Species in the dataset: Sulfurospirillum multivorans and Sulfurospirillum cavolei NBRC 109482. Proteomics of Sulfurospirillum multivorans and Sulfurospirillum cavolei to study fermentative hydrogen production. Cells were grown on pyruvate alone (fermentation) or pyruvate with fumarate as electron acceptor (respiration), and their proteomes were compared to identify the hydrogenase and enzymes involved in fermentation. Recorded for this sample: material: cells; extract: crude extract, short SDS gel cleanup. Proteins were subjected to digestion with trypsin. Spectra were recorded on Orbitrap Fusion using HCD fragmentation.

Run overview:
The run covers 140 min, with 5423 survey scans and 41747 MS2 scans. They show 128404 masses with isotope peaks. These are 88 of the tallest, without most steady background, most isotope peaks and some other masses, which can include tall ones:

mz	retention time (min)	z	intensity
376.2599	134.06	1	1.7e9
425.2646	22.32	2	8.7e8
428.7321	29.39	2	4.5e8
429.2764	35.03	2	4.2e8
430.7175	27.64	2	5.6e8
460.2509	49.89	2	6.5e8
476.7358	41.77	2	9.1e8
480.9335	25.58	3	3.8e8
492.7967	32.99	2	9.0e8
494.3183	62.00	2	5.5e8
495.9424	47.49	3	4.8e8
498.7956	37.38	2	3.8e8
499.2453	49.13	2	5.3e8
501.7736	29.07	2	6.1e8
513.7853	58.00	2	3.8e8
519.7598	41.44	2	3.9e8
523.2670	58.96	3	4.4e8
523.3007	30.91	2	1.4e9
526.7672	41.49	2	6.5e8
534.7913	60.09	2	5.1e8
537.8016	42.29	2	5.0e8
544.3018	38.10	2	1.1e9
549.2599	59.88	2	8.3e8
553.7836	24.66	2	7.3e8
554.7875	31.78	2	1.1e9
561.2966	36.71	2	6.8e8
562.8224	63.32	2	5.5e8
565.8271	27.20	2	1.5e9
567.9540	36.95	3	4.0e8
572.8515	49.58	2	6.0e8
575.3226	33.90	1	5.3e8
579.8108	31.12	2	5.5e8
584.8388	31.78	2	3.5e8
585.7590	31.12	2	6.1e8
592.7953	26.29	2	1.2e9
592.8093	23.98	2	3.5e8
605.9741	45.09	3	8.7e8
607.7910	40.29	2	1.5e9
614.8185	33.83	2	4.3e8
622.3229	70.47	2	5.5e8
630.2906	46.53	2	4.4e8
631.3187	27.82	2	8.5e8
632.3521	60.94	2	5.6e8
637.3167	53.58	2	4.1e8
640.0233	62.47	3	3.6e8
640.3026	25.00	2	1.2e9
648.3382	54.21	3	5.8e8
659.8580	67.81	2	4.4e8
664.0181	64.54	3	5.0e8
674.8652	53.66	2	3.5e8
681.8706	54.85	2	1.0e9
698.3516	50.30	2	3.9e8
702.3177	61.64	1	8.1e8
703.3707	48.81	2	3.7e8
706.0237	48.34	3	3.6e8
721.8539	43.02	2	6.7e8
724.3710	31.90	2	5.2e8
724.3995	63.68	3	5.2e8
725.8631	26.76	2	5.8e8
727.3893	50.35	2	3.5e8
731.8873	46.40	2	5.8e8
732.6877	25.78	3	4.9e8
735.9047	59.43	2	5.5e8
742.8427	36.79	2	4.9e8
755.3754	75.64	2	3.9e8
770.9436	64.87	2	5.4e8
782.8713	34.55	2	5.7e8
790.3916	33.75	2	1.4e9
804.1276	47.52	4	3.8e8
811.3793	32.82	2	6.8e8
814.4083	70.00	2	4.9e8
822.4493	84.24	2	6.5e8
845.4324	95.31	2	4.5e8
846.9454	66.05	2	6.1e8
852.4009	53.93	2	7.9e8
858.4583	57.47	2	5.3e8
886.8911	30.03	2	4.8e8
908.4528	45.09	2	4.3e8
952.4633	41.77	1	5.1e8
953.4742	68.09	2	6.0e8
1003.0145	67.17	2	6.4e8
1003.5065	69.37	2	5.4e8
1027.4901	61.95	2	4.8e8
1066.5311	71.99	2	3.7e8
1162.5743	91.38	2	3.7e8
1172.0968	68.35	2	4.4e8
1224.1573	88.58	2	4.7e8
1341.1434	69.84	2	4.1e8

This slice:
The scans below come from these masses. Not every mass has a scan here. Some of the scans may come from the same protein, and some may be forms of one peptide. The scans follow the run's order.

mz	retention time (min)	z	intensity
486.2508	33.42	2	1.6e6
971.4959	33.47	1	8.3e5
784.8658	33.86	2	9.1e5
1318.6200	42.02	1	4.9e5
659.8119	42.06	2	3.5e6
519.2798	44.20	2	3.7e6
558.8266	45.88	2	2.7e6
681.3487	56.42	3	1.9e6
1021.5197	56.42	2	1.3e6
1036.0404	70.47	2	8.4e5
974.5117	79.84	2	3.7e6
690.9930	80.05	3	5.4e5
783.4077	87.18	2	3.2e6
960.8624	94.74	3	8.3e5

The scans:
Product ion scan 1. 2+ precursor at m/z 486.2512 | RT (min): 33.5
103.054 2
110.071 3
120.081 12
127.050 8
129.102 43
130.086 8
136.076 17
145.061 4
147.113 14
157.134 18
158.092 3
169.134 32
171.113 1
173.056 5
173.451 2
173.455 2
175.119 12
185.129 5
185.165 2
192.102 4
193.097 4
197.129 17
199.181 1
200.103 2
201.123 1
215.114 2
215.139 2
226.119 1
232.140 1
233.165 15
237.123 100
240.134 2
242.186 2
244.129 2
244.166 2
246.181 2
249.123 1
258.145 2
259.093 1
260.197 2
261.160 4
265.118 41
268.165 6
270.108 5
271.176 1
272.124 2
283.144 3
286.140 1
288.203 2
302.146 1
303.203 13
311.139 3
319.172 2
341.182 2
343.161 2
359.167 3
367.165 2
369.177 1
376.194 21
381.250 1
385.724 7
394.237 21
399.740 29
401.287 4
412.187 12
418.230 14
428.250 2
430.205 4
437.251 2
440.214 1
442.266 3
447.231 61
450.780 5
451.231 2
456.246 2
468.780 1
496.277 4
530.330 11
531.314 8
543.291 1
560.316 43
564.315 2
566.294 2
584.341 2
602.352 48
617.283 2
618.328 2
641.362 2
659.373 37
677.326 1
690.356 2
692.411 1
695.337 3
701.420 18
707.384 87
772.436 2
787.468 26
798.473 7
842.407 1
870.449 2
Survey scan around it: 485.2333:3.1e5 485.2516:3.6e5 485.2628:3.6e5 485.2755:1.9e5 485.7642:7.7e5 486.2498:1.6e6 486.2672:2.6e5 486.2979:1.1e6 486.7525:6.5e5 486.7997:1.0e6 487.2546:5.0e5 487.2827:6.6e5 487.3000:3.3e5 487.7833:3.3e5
Peptide candidates: {"TYFIAGSGR": "99%"}
Ion assignments:
120.08  imm. F
127.05  int. GS-H2O
136.08  imm. Y
145.06  int. GS
157.13  int. IA-CO
158.09  y_1-NH3
175.12  y_1
185.13  int. IA
215.11  y_2-NH3
232.14  y_2
233.17  int. FI-CO
237.12  a_2
261.16  int. FI
265.12  b_2
283.14  int. YF-CO
302.15  y_3-NH3
311.14  int. YF
319.17  y_3
359.17  y_4-NH3
376.19  y_4
412.19  b_3
430.21  y_5-NH3
447.23  y_5
543.29  y_6-NH3
560.32  y_6
690.36  y_7-NH3
707.38  y_7
870.45  y_8

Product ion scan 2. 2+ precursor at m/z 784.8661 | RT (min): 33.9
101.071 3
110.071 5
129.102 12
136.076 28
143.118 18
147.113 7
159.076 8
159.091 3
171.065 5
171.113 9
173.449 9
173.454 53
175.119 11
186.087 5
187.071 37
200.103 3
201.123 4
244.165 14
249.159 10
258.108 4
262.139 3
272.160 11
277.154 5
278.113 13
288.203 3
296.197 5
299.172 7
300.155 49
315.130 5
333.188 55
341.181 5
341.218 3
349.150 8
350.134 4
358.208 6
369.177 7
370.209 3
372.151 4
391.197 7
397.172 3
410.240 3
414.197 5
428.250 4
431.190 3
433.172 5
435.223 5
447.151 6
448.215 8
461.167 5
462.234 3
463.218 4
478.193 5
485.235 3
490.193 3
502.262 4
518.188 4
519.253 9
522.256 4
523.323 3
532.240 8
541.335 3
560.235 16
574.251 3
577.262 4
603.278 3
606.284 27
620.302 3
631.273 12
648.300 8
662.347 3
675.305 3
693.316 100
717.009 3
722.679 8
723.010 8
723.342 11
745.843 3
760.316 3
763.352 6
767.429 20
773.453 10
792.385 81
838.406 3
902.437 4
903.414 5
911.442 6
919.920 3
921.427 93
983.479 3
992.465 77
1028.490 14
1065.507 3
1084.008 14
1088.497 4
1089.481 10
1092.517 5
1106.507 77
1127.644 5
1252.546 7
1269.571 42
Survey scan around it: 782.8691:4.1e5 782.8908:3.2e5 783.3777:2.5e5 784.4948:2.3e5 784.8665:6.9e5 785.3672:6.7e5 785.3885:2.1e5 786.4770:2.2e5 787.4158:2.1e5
Peptide candidates: {"GEIYNAEVSSADGTR": "99%"}
Ion assignments:
136.08  imm. Y
159.08  a_2
175.12  y_1
186.09  int. NA
187.07  b_2
249.16  int. IY-CO
272.16  a_3
277.15  int. IY
278.11  int. YN
300.16  b_3
315.13  int. NAE
333.19  y_3
349.15  int. YNA
391.20  int. IYN
414.20  int. NAEV
431.19  y_4-NH3
435.22  a_4
448.22  y_4
462.23  int. IYNA
463.22  b_4
478.19  int. YNAE
519.25  y_5
560.24  b_5-NH3
577.26  b_5
606.28  y_6
620.30  a_6
631.27  b_6-NH3
648.30  b_6
675.31  y_7-H2O
693.32  y_7
760.32  b_7-NH3
792.39  y_8
903.41  y_9-H2O
921.43  y_9
992.47  y_10
1088.50  y_11-H2O
1089.48  y_11-NH3
1106.51  y_11
1252.55  y_12-NH3
1269.57  y_12

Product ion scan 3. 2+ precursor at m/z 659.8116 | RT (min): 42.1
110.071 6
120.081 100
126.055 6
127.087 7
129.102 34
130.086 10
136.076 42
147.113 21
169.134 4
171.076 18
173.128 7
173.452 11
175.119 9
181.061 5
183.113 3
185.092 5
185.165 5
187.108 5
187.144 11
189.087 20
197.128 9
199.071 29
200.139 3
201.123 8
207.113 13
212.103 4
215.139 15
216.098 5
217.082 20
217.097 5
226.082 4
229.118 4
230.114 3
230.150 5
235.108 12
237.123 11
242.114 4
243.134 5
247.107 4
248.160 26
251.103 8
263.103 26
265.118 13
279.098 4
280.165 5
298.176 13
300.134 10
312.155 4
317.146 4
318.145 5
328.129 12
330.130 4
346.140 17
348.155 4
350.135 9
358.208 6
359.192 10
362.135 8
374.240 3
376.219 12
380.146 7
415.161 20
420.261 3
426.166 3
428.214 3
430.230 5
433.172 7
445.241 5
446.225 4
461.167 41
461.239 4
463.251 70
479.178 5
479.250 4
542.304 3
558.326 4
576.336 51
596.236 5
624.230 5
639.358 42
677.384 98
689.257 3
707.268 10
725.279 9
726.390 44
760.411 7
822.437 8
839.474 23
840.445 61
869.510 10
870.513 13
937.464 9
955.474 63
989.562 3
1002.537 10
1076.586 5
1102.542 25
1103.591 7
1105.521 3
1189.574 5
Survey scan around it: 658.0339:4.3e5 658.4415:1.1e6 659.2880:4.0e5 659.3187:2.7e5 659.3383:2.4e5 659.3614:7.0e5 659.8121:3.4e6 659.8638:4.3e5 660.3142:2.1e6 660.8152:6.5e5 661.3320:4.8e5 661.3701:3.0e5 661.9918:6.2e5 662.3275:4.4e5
Peptide candidates: {"ESFDYTLSQTK": "99%"}
Ion assignments:
120.08  imm. F
129.10  y_1-H2O
130.09  y_1-NH3
136.08  imm. Y
147.11  y_1
173.13  int. LS-CO
183.11  int. LS-H2O
189.09  a_2
199.07  b_2-H2O
201.12  int. LS
207.11  int. SF-CO
212.10  int. QT-H2O
216.10  int. SQ
217.08  b_2
217.10  int. SF-H2O
230.11  int. QT
230.15  y_2-H2O
235.11  int. SF
237.12  int. YT-CO
247.11  int. YT-H2O
248.16  y_2
251.10  int. DY-CO
263.10  int. FD
265.12  int. YT
279.10  int. DY
317.15  int. SQT
346.14  b_3-H2O
350.14  int. SFD
358.21  y_3-H2O
359.19  y_3-NH3
362.14  int. DYT-H2O
376.22  y_3
380.15  int. DYT
426.17  int. FDY
430.23  int. TLSQ
445.24  y_4-H2O
446.23  y_4-NH3
461.17  b_4-H2O
463.25  y_4
479.18  b_4
558.33  y_5-H2O
576.34  y_5
624.23  b_5-H2O
677.38  y_6
725.28  b_6-H2O
822.44  y_7-H2O
840.45  y_7
937.46  y_8-H2O
955.47  y_8
1102.54  y_9
1189.57  y_10
Likely also present: ITTYLSPGGPGVR [z=2] - y_1 175.12, b_2 215.14, b_4 479.25, y_6 542.30, y_7 639.36, y_8 726.39, y_9 839.47, y_10 1002.54, y_11 1103.59

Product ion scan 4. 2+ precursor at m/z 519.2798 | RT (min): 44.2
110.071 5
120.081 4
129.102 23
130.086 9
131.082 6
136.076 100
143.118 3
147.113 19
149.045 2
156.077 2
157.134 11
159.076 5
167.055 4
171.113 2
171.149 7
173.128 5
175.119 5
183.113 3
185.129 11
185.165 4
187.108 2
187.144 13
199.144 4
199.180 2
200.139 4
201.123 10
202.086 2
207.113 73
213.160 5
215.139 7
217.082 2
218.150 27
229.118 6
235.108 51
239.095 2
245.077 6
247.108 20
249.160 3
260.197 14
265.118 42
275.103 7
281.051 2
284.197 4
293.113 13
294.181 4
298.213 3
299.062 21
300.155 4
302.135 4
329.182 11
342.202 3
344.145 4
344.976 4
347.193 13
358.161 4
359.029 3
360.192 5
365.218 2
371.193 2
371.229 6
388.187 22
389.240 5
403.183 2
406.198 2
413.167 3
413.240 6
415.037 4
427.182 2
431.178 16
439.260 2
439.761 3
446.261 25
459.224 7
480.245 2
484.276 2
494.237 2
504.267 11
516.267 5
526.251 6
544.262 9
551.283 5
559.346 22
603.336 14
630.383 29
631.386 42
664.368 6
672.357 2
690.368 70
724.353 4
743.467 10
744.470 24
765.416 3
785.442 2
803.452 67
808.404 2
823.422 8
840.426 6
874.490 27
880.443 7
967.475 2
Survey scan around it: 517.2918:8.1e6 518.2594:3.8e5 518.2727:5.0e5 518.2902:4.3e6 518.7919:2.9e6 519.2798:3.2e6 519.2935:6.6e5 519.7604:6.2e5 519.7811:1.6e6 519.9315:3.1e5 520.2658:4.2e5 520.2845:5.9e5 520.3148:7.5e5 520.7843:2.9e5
Peptide candidates: {"YAISVDEIK": "99%"}
Ion assignments:
129.10  y_1-H2O
130.09  y_1-NH3
136.08  imm. Y
147.11  y_1
157.13  int. AI-CO
173.13  int. IS-CO
183.11  int. IS-H2O
185.13  int. AI
187.11  int. SV
201.12  int. IS
207.11  a_2
217.08  int. DE-CO
235.11  b_2
245.08  int. DE
260.20  y_2
302.14  int. SVD
344.15  int. VDE
358.16  int. DEI
371.23  y_3-H2O
389.24  y_3
431.18  int. SVDE
504.27  y_4
603.34  y_5
672.36  y_6-H2O
690.37  y_6
785.44  y_7-H2O
803.45  y_7
874.49  y_8

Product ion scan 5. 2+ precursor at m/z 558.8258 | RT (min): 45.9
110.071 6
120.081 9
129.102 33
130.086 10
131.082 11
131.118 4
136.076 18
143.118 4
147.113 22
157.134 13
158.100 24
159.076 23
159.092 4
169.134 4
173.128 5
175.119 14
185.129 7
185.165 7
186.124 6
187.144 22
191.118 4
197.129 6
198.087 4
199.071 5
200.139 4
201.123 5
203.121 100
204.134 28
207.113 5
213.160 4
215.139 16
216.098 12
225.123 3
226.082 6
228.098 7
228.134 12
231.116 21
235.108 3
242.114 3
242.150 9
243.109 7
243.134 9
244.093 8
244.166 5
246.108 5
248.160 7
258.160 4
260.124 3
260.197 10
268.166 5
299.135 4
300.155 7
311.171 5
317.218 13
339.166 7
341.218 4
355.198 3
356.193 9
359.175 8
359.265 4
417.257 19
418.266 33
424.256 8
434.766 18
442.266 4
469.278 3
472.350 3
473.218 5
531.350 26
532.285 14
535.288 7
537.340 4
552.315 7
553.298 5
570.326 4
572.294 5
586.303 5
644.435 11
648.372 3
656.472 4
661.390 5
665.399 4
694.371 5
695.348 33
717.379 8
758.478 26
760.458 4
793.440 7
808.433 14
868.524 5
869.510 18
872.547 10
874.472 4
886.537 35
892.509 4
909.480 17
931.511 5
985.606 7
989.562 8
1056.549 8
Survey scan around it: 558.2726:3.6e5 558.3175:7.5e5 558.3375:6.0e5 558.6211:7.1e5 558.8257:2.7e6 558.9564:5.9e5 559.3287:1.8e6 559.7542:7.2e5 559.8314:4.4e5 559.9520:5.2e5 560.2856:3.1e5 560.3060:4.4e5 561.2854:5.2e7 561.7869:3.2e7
Peptide candidates: {"MVQNIITIGK": "99%"}
Ion assignments:
129.10  y_1-H2O
130.09  y_1-NH3
147.11  y_1
186.12  y_2-H2O
203.12  a_2
204.13  y_2
231.12  b_2
317.22  y_3
341.22  int. NII
356.19  int. QNI
359.18  b_3
418.27  y_4
434.77  y_8-H2O^2+
442.27  int. NIIT
469.28  int. QNII
473.22  b_4
531.35  y_5
586.30  b_5
644.44  y_6
758.48  y_7
868.52  y_8-H2O
869.51  y_8-NH3
886.54  y_8
985.61  y_9

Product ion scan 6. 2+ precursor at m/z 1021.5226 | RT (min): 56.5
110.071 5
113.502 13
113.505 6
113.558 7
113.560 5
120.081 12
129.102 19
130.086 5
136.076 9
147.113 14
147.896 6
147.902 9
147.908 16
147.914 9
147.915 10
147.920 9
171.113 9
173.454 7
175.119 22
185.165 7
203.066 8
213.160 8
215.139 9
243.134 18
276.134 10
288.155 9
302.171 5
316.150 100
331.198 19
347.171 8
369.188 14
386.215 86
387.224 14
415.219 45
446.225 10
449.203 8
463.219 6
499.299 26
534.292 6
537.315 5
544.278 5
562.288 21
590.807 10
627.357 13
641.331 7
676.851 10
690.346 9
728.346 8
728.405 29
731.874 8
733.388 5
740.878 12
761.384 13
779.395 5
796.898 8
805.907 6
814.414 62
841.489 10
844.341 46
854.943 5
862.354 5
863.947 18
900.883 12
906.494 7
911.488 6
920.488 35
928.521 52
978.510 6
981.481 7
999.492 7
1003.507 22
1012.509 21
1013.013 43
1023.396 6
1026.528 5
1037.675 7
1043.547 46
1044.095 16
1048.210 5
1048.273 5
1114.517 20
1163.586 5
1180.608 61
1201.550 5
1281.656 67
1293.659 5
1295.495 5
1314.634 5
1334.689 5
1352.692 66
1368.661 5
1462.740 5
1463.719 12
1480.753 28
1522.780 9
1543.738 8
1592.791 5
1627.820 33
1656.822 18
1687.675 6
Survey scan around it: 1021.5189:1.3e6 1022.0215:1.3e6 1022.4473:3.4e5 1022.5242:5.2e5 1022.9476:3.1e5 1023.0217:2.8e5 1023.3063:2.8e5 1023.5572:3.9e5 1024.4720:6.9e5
Peptide candidates: {"SDLVFQATHDSLTQLPNR": "99%"}
Ion assignments:
110.07  imm. H
120.08  imm. F
175.12  y_1
185.17  int. LV-CO
203.07  b_2
213.16  int. LV
215.14  int. LT
276.13  int. FQ
288.16  a_3
302.17  int. SLT
316.15  b_3
347.17  int. FQA
369.19  y_3-NH3
386.22  y_3
387.22  a_4
415.22  b_4
499.30  y_4
534.29  a_5
544.28  b_5-H2O
562.29  b_5
590.81  y_10^2+
627.36  y_5
641.33  y_11^2+
676.85  y_12^2+
690.35  b_6
728.41  y_6
731.87  y_13-H2O^2+
733.39  a_7
740.88  y_13^2+
761.38  b_7
805.91  y_14-NH3^2+
814.41  y_14^2+
841.49  y_7
854.94  y_15-H2O^2+
863.95  y_15^2+
911.49  y_8-NH3
920.49  y_16^2+
928.52  y_8
981.48  b_9-H2O
999.49  b_9
1012.51  precursor-H2O^2+
1013.01  precursor-NH3^2+
1026.53  y_9-NH3
1043.55  y_9
1114.52  b_10
1163.59  y_10-NH3
1180.61  y_10
1201.55  b_11
1281.66  y_11
1314.63  b_12
1334.69  y_12-H2O
1352.69  y_12
1462.74  y_13-H2O
1463.72  y_13-NH3
1480.75  y_13
1543.74  b_14
1627.82  y_14
1656.82  b_15

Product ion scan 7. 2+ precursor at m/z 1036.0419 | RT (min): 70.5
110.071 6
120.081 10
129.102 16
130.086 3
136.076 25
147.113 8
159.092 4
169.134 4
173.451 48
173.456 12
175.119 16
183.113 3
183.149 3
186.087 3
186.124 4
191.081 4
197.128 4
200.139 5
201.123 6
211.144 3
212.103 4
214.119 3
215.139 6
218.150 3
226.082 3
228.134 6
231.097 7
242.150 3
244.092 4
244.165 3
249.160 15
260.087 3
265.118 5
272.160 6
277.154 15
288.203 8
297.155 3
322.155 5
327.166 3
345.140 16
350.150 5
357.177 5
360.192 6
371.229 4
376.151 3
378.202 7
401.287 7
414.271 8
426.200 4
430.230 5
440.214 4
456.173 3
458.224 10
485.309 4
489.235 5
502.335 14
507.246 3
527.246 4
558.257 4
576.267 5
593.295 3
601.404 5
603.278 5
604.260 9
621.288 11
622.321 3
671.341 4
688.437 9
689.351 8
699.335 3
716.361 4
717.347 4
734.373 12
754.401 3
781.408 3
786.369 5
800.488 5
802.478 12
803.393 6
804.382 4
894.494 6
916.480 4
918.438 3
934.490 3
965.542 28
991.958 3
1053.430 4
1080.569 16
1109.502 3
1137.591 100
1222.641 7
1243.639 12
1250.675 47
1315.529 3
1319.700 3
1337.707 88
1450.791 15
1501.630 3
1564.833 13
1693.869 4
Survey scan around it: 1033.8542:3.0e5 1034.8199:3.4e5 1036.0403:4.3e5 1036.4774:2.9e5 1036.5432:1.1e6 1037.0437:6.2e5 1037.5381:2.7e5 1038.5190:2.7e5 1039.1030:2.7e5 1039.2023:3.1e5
Peptide candidates: {"LYTENLSLGDYNSVTLIR": "99%"}
Ion assignments:
136.08  imm. Y
175.12  y_1
183.11  int. LS-H2O
197.13  int. TL-H2O
200.14  int. NL-CO
201.12  int. LS
215.14  int. TL
226.08  int. EN-H2O
228.13  int. NL
231.10  int. TE
244.09  int. EN
249.16  a_2
265.12  int. YT
277.15  b_2
288.20  y_2
345.14  int. TEN
357.18  int. ENL
360.19  b_3-H2O
371.23  int. LSLG
378.20  b_3
401.29  y_3
458.22  int. TENL
485.31  y_4-NH3
489.24  b_4-H2O
502.34  y_4
507.25  b_4
593.30  a_5
601.40  y_5
603.28  b_5-H2O
604.26  b_5-NH3
621.29  b_5
688.44  y_6
716.36  b_6-H2O
717.35  b_6-NH3
734.37  b_6
802.48  y_7
803.39  b_7-H2O
804.38  b_7-NH3
916.48  b_8-H2O
934.49  b_8
965.54  y_8
1080.57  y_9
1137.59  y_10
1250.68  y_11
1319.70  y_12-H2O
1337.71  y_12
1450.79  y_13
1564.83  y_14
1693.87  y_15

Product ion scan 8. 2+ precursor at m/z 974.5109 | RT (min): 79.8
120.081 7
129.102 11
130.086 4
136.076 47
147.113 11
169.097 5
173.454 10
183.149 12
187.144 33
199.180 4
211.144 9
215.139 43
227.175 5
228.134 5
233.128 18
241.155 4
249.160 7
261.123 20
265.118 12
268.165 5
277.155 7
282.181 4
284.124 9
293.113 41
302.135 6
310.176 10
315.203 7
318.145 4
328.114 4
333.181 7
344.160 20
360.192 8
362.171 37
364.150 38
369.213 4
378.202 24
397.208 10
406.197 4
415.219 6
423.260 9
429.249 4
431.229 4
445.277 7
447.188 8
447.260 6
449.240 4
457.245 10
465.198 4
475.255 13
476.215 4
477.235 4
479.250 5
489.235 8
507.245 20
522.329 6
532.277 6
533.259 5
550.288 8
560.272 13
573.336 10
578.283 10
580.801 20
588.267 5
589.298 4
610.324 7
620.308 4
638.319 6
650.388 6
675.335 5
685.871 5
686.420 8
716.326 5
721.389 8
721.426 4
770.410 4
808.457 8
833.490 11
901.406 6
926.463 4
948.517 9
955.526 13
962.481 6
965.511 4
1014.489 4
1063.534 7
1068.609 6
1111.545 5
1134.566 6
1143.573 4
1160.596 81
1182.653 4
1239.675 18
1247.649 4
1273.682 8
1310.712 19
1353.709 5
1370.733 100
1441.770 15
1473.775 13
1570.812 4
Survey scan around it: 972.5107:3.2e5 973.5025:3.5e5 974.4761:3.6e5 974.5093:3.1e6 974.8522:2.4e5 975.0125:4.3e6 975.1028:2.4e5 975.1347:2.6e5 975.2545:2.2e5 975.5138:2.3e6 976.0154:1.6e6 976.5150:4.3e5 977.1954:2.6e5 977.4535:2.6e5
Peptide candidates: {"TLYEAPLPDDFLQNALK": "99%"}
Ion assignments:
120.08  imm. F
129.10  y_1-H2O
130.09  y_1-NH3
136.08  imm. Y
147.11  y_1
169.10  int. AP
183.15  int. PL-CO
187.14  a_2
211.14  int. PL
215.14  b_2
249.16  int. LY-CO
265.12  int. YE-CO
277.16  int. LY
282.18  int. APL
293.11  int. YE
328.11  int. PDD
360.19  b_3-H2O
364.15  int. YEA
378.20  b_3
406.20  int. LYE
445.28  y_4
477.24  int. LYEA
479.25  a_4
489.24  b_4-H2O
507.25  b_4
532.28  y_9^2+
550.29  a_5
560.27  b_5-H2O
573.34  y_5
578.28  b_5
580.80  y_10^2+
588.27  int. PDDFL
675.34  b_6
685.87  y_12^2+
686.42  y_6
716.33  int. PDDFLQ
721.39  y_13^2+
770.41  b_7-H2O
833.49  y_7
948.52  y_8
965.51  precursor-H2O^2+
1063.53  y_9
1143.57  y_10-NH3
1160.60  y_10
1273.68  y_11
1353.71  y_12-NH3
1370.73  y_12
1441.77  y_13
1570.81  y_14

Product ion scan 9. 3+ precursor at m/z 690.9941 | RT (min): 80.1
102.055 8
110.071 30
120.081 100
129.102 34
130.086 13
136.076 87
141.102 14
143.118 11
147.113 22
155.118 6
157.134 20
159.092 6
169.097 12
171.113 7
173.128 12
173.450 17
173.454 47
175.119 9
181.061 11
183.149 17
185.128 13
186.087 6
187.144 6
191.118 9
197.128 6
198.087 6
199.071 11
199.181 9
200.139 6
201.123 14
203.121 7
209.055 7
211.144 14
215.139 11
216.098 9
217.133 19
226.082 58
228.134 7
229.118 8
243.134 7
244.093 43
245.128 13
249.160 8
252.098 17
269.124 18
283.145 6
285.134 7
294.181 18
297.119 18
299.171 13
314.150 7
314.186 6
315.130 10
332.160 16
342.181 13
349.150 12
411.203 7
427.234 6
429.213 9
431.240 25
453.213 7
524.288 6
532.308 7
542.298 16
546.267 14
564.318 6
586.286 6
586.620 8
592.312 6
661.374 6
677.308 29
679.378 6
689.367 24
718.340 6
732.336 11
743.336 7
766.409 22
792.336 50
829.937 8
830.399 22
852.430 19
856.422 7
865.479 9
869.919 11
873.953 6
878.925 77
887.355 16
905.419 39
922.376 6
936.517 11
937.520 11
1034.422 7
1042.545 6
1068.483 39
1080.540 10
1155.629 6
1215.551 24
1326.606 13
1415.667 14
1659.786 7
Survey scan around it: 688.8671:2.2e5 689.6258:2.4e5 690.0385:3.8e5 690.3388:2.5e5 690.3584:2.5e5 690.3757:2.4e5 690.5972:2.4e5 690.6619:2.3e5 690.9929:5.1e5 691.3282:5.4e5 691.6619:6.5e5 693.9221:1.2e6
Peptide candidates: {"ENAPPFSLFYLDMDHFK": "99%"}
Ion assignments:
102.06  a_1
110.07  imm. H
120.08  imm. F
129.10  y_1-H2O
130.09  y_1-NH3
136.08  imm. Y
141.10  int. AP-CO
147.11  y_1
169.10  int. AP
173.13  int. SL-CO
186.09  int. NA
201.12  int. SL
216.10  a_2
217.13  int. PF-CO
226.08  b_2-H2O
229.12  int. LD
244.09  b_2
245.13  int. PF
285.13  int. HF
294.18  y_2
297.12  b_3-H2O
314.15  int. PFS-H2O
315.13  b_3
332.16  int. PFS
342.18  int. PPF
429.21  int. PPFS
431.24  y_3
453.21  y_7^2+
542.30  int. PPFSL
546.27  y_4
586.29  y_14^3+
586.62  y_14^3+ M+1
592.31  int. PFSLF
677.31  y_5
689.37  int. PPFSLF
743.34  b_7
792.34  y_6
830.40  y_13^2+
856.42  b_8
869.92  y_14-H2O^2+
878.93  y_14^2+
905.42  y_7
1068.48  y_8
1215.55  y_9
1415.67  y_11
1659.79  y_13

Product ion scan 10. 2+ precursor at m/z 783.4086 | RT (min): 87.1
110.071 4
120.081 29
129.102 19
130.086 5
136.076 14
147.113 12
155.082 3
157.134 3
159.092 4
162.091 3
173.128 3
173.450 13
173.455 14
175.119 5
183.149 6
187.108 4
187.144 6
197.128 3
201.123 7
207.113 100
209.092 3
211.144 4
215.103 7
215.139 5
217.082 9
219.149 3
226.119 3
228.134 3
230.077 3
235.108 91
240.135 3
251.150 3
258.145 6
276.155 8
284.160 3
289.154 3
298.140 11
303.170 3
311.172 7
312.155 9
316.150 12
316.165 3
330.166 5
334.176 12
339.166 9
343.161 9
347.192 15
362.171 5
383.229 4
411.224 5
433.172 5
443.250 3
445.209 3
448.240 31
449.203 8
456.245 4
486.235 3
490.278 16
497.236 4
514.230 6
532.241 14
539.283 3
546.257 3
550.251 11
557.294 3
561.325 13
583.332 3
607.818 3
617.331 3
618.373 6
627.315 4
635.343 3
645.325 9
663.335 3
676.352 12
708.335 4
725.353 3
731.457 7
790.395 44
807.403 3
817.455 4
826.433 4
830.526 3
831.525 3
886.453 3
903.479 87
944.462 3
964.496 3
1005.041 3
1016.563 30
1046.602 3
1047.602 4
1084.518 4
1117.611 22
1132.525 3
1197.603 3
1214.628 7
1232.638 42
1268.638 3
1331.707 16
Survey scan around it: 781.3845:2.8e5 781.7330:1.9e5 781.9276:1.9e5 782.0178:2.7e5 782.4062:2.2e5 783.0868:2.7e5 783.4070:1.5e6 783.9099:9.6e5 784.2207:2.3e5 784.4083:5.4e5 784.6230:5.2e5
Peptide candidates: {"SFVDTILNDITAEK": "99%"}
Ion assignments:
120.08  imm. F
129.10  y_1-H2O
130.09  y_1-NH3
147.11  y_1
187.11  int. VD-CO
187.14  int. TI-CO
197.13  int. TI-H2O
207.11  a_2
215.10  int. VD
215.14  int. TI
217.08  int. DT
228.13  int. LN
230.08  int. ND
235.11  b_2
258.15  y_2-H2O
276.16  y_2
298.14  int. VDT-H2O
316.15  int. VDT
316.17  b_3-H2O
330.17  y_3-NH3
334.18  b_3
343.16  int. LND
347.19  y_3
362.17  int. FVD
443.25  int. DTIL
448.24  y_4
449.20  b_4
456.25  int. ILND
532.24  b_5-H2O
550.25  b_5
561.33  y_5
607.82  y_11-H2O^2+
635.34  a_6
645.33  b_6-H2O
663.34  b_6
676.35  y_6
790.40  y_7
886.45  y_8-NH3
903.48  y_8
1016.56  y_9
1117.61  y_10
1214.63  y_11-H2O
1232.64  y_11
1331.71  y_12

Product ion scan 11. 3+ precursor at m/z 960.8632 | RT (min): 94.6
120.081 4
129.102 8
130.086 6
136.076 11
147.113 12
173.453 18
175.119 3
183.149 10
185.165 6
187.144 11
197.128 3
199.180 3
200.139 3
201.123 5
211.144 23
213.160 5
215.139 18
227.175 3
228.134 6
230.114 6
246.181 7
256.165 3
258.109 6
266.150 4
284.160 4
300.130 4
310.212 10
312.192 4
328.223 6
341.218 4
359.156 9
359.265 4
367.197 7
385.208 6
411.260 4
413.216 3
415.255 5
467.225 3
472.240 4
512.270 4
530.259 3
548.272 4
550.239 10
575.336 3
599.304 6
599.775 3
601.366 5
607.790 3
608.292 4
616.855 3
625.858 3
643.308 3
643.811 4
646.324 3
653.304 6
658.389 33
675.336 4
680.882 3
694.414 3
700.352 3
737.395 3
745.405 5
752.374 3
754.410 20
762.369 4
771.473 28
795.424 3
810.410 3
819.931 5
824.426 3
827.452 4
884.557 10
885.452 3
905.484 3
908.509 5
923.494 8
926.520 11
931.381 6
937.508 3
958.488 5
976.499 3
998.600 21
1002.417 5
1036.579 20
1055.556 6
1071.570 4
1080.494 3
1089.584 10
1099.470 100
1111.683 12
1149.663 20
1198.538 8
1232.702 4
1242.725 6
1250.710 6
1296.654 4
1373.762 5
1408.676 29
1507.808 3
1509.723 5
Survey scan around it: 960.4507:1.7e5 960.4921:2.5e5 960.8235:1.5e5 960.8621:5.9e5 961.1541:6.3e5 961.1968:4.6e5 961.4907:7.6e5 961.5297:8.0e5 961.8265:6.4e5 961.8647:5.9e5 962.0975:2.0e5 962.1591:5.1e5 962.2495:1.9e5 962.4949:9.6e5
Peptide candidates: {"LVSNATHSLLLTQEMMLNILGNQIVK": "99%"}
Ion assignments:
129.10  y_1-H2O
130.09  y_1-NH3
147.11  y_1
185.17  a_2
213.16  b_2
246.18  y_2
300.13  int. GNQ
310.21  int. LLT-H2O
328.22  int. LLT
341.22  int. LNI
359.16  int. TQE
359.27  y_3
413.22  int. LGNQ
472.24  int. LTQE
575.34  b_11^2+
601.37  y_5
616.86  b_12-H2O^2+
625.86  b_12^2+
658.39  y_6
680.88  b_13-H2O^2+
745.41  b_14-H2O^2+
754.41  b_14^2+
771.47  y_7
810.41  b_8
819.93  b_15^2+
884.56  y_8
885.45  b_16^2+
905.48  b_9-H2O
923.49  b_9
998.60  y_9
1036.58  b_10
1055.56  b_19^2+
1111.68  y_10
1149.66  b_11
1232.70  b_12-H2O
1242.73  y_11
1250.71  b_12
1373.76  y_12
1507.81  b_14

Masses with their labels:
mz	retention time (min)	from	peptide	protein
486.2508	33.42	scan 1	TYFIAGSGR	GGDEF/EAL domain-containing signaling protein (A0AA86AKY7)
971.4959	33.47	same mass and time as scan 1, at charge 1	TYFIAGSGR	GGDEF/EAL domain-containing signaling protein (A0AA86AKY7)
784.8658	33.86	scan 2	GEIYNAEVSSADGTR	GGDEF/EAL domain-containing signaling protein (A0AA86AKY7)
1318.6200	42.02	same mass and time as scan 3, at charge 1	ESFDYTLSQTK	GGDEF/EAL domain-containing signaling protein (A0AA86AKY7)
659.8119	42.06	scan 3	ESFDYTLSQTK	GGDEF/EAL domain-containing signaling protein (A0AA86AKY7)
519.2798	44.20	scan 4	YAISVDEIK	GGDEF/EAL domain-containing signaling protein (A0AA86AKY7)
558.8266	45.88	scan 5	MVQNIITIGK	GGDEF/EAL domain-containing signaling protein (A0AA86AKY7)
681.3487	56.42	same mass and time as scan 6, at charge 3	SDLVFQATHDSLTQLPNR	GGDEF/EAL domain-containing signaling protein (A0AA86AKY7)
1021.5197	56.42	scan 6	SDLVFQATHDSLTQLPNR	GGDEF/EAL domain-containing signaling protein (A0AA86AKY7)
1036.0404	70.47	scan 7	LYTENLSLGDYNSVTLIR	GGDEF/EAL domain-containing signaling protein (A0AA86AKY7)
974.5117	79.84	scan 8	TLYEAPLPDDFLQNALK	GGDEF/EAL domain-containing signaling protein (A0AA86AKY7)
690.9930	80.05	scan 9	ENAPPFSLFYLDMDHFK	GGDEF/EAL domain-containing signaling protein (A0AA86AKY7)
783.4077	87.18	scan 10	SFVDTILNDITAEK	GGDEF/EAL domain-containing signaling protein (A0AA86AKY7)
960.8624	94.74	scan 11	LVSNATHSLLLTQEMMLNILGNQIVK	GGDEF/EAL domain-containing signaling protein (A0AA86AKY7)

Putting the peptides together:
- Scans 1, 2, 3, 4, 5, 6, 7, 8, 9, 10 and 11: 11 peptides of GGDEF/EAL domain-containing signaling protein (SMUL_1250, A0AA86AKY7). These scans cover residues 48-73, 125-135, 141-149, 181-198, 216-232, 238-246, 249-263, 325-342, 355-371 and 678-701 of its 754 residues.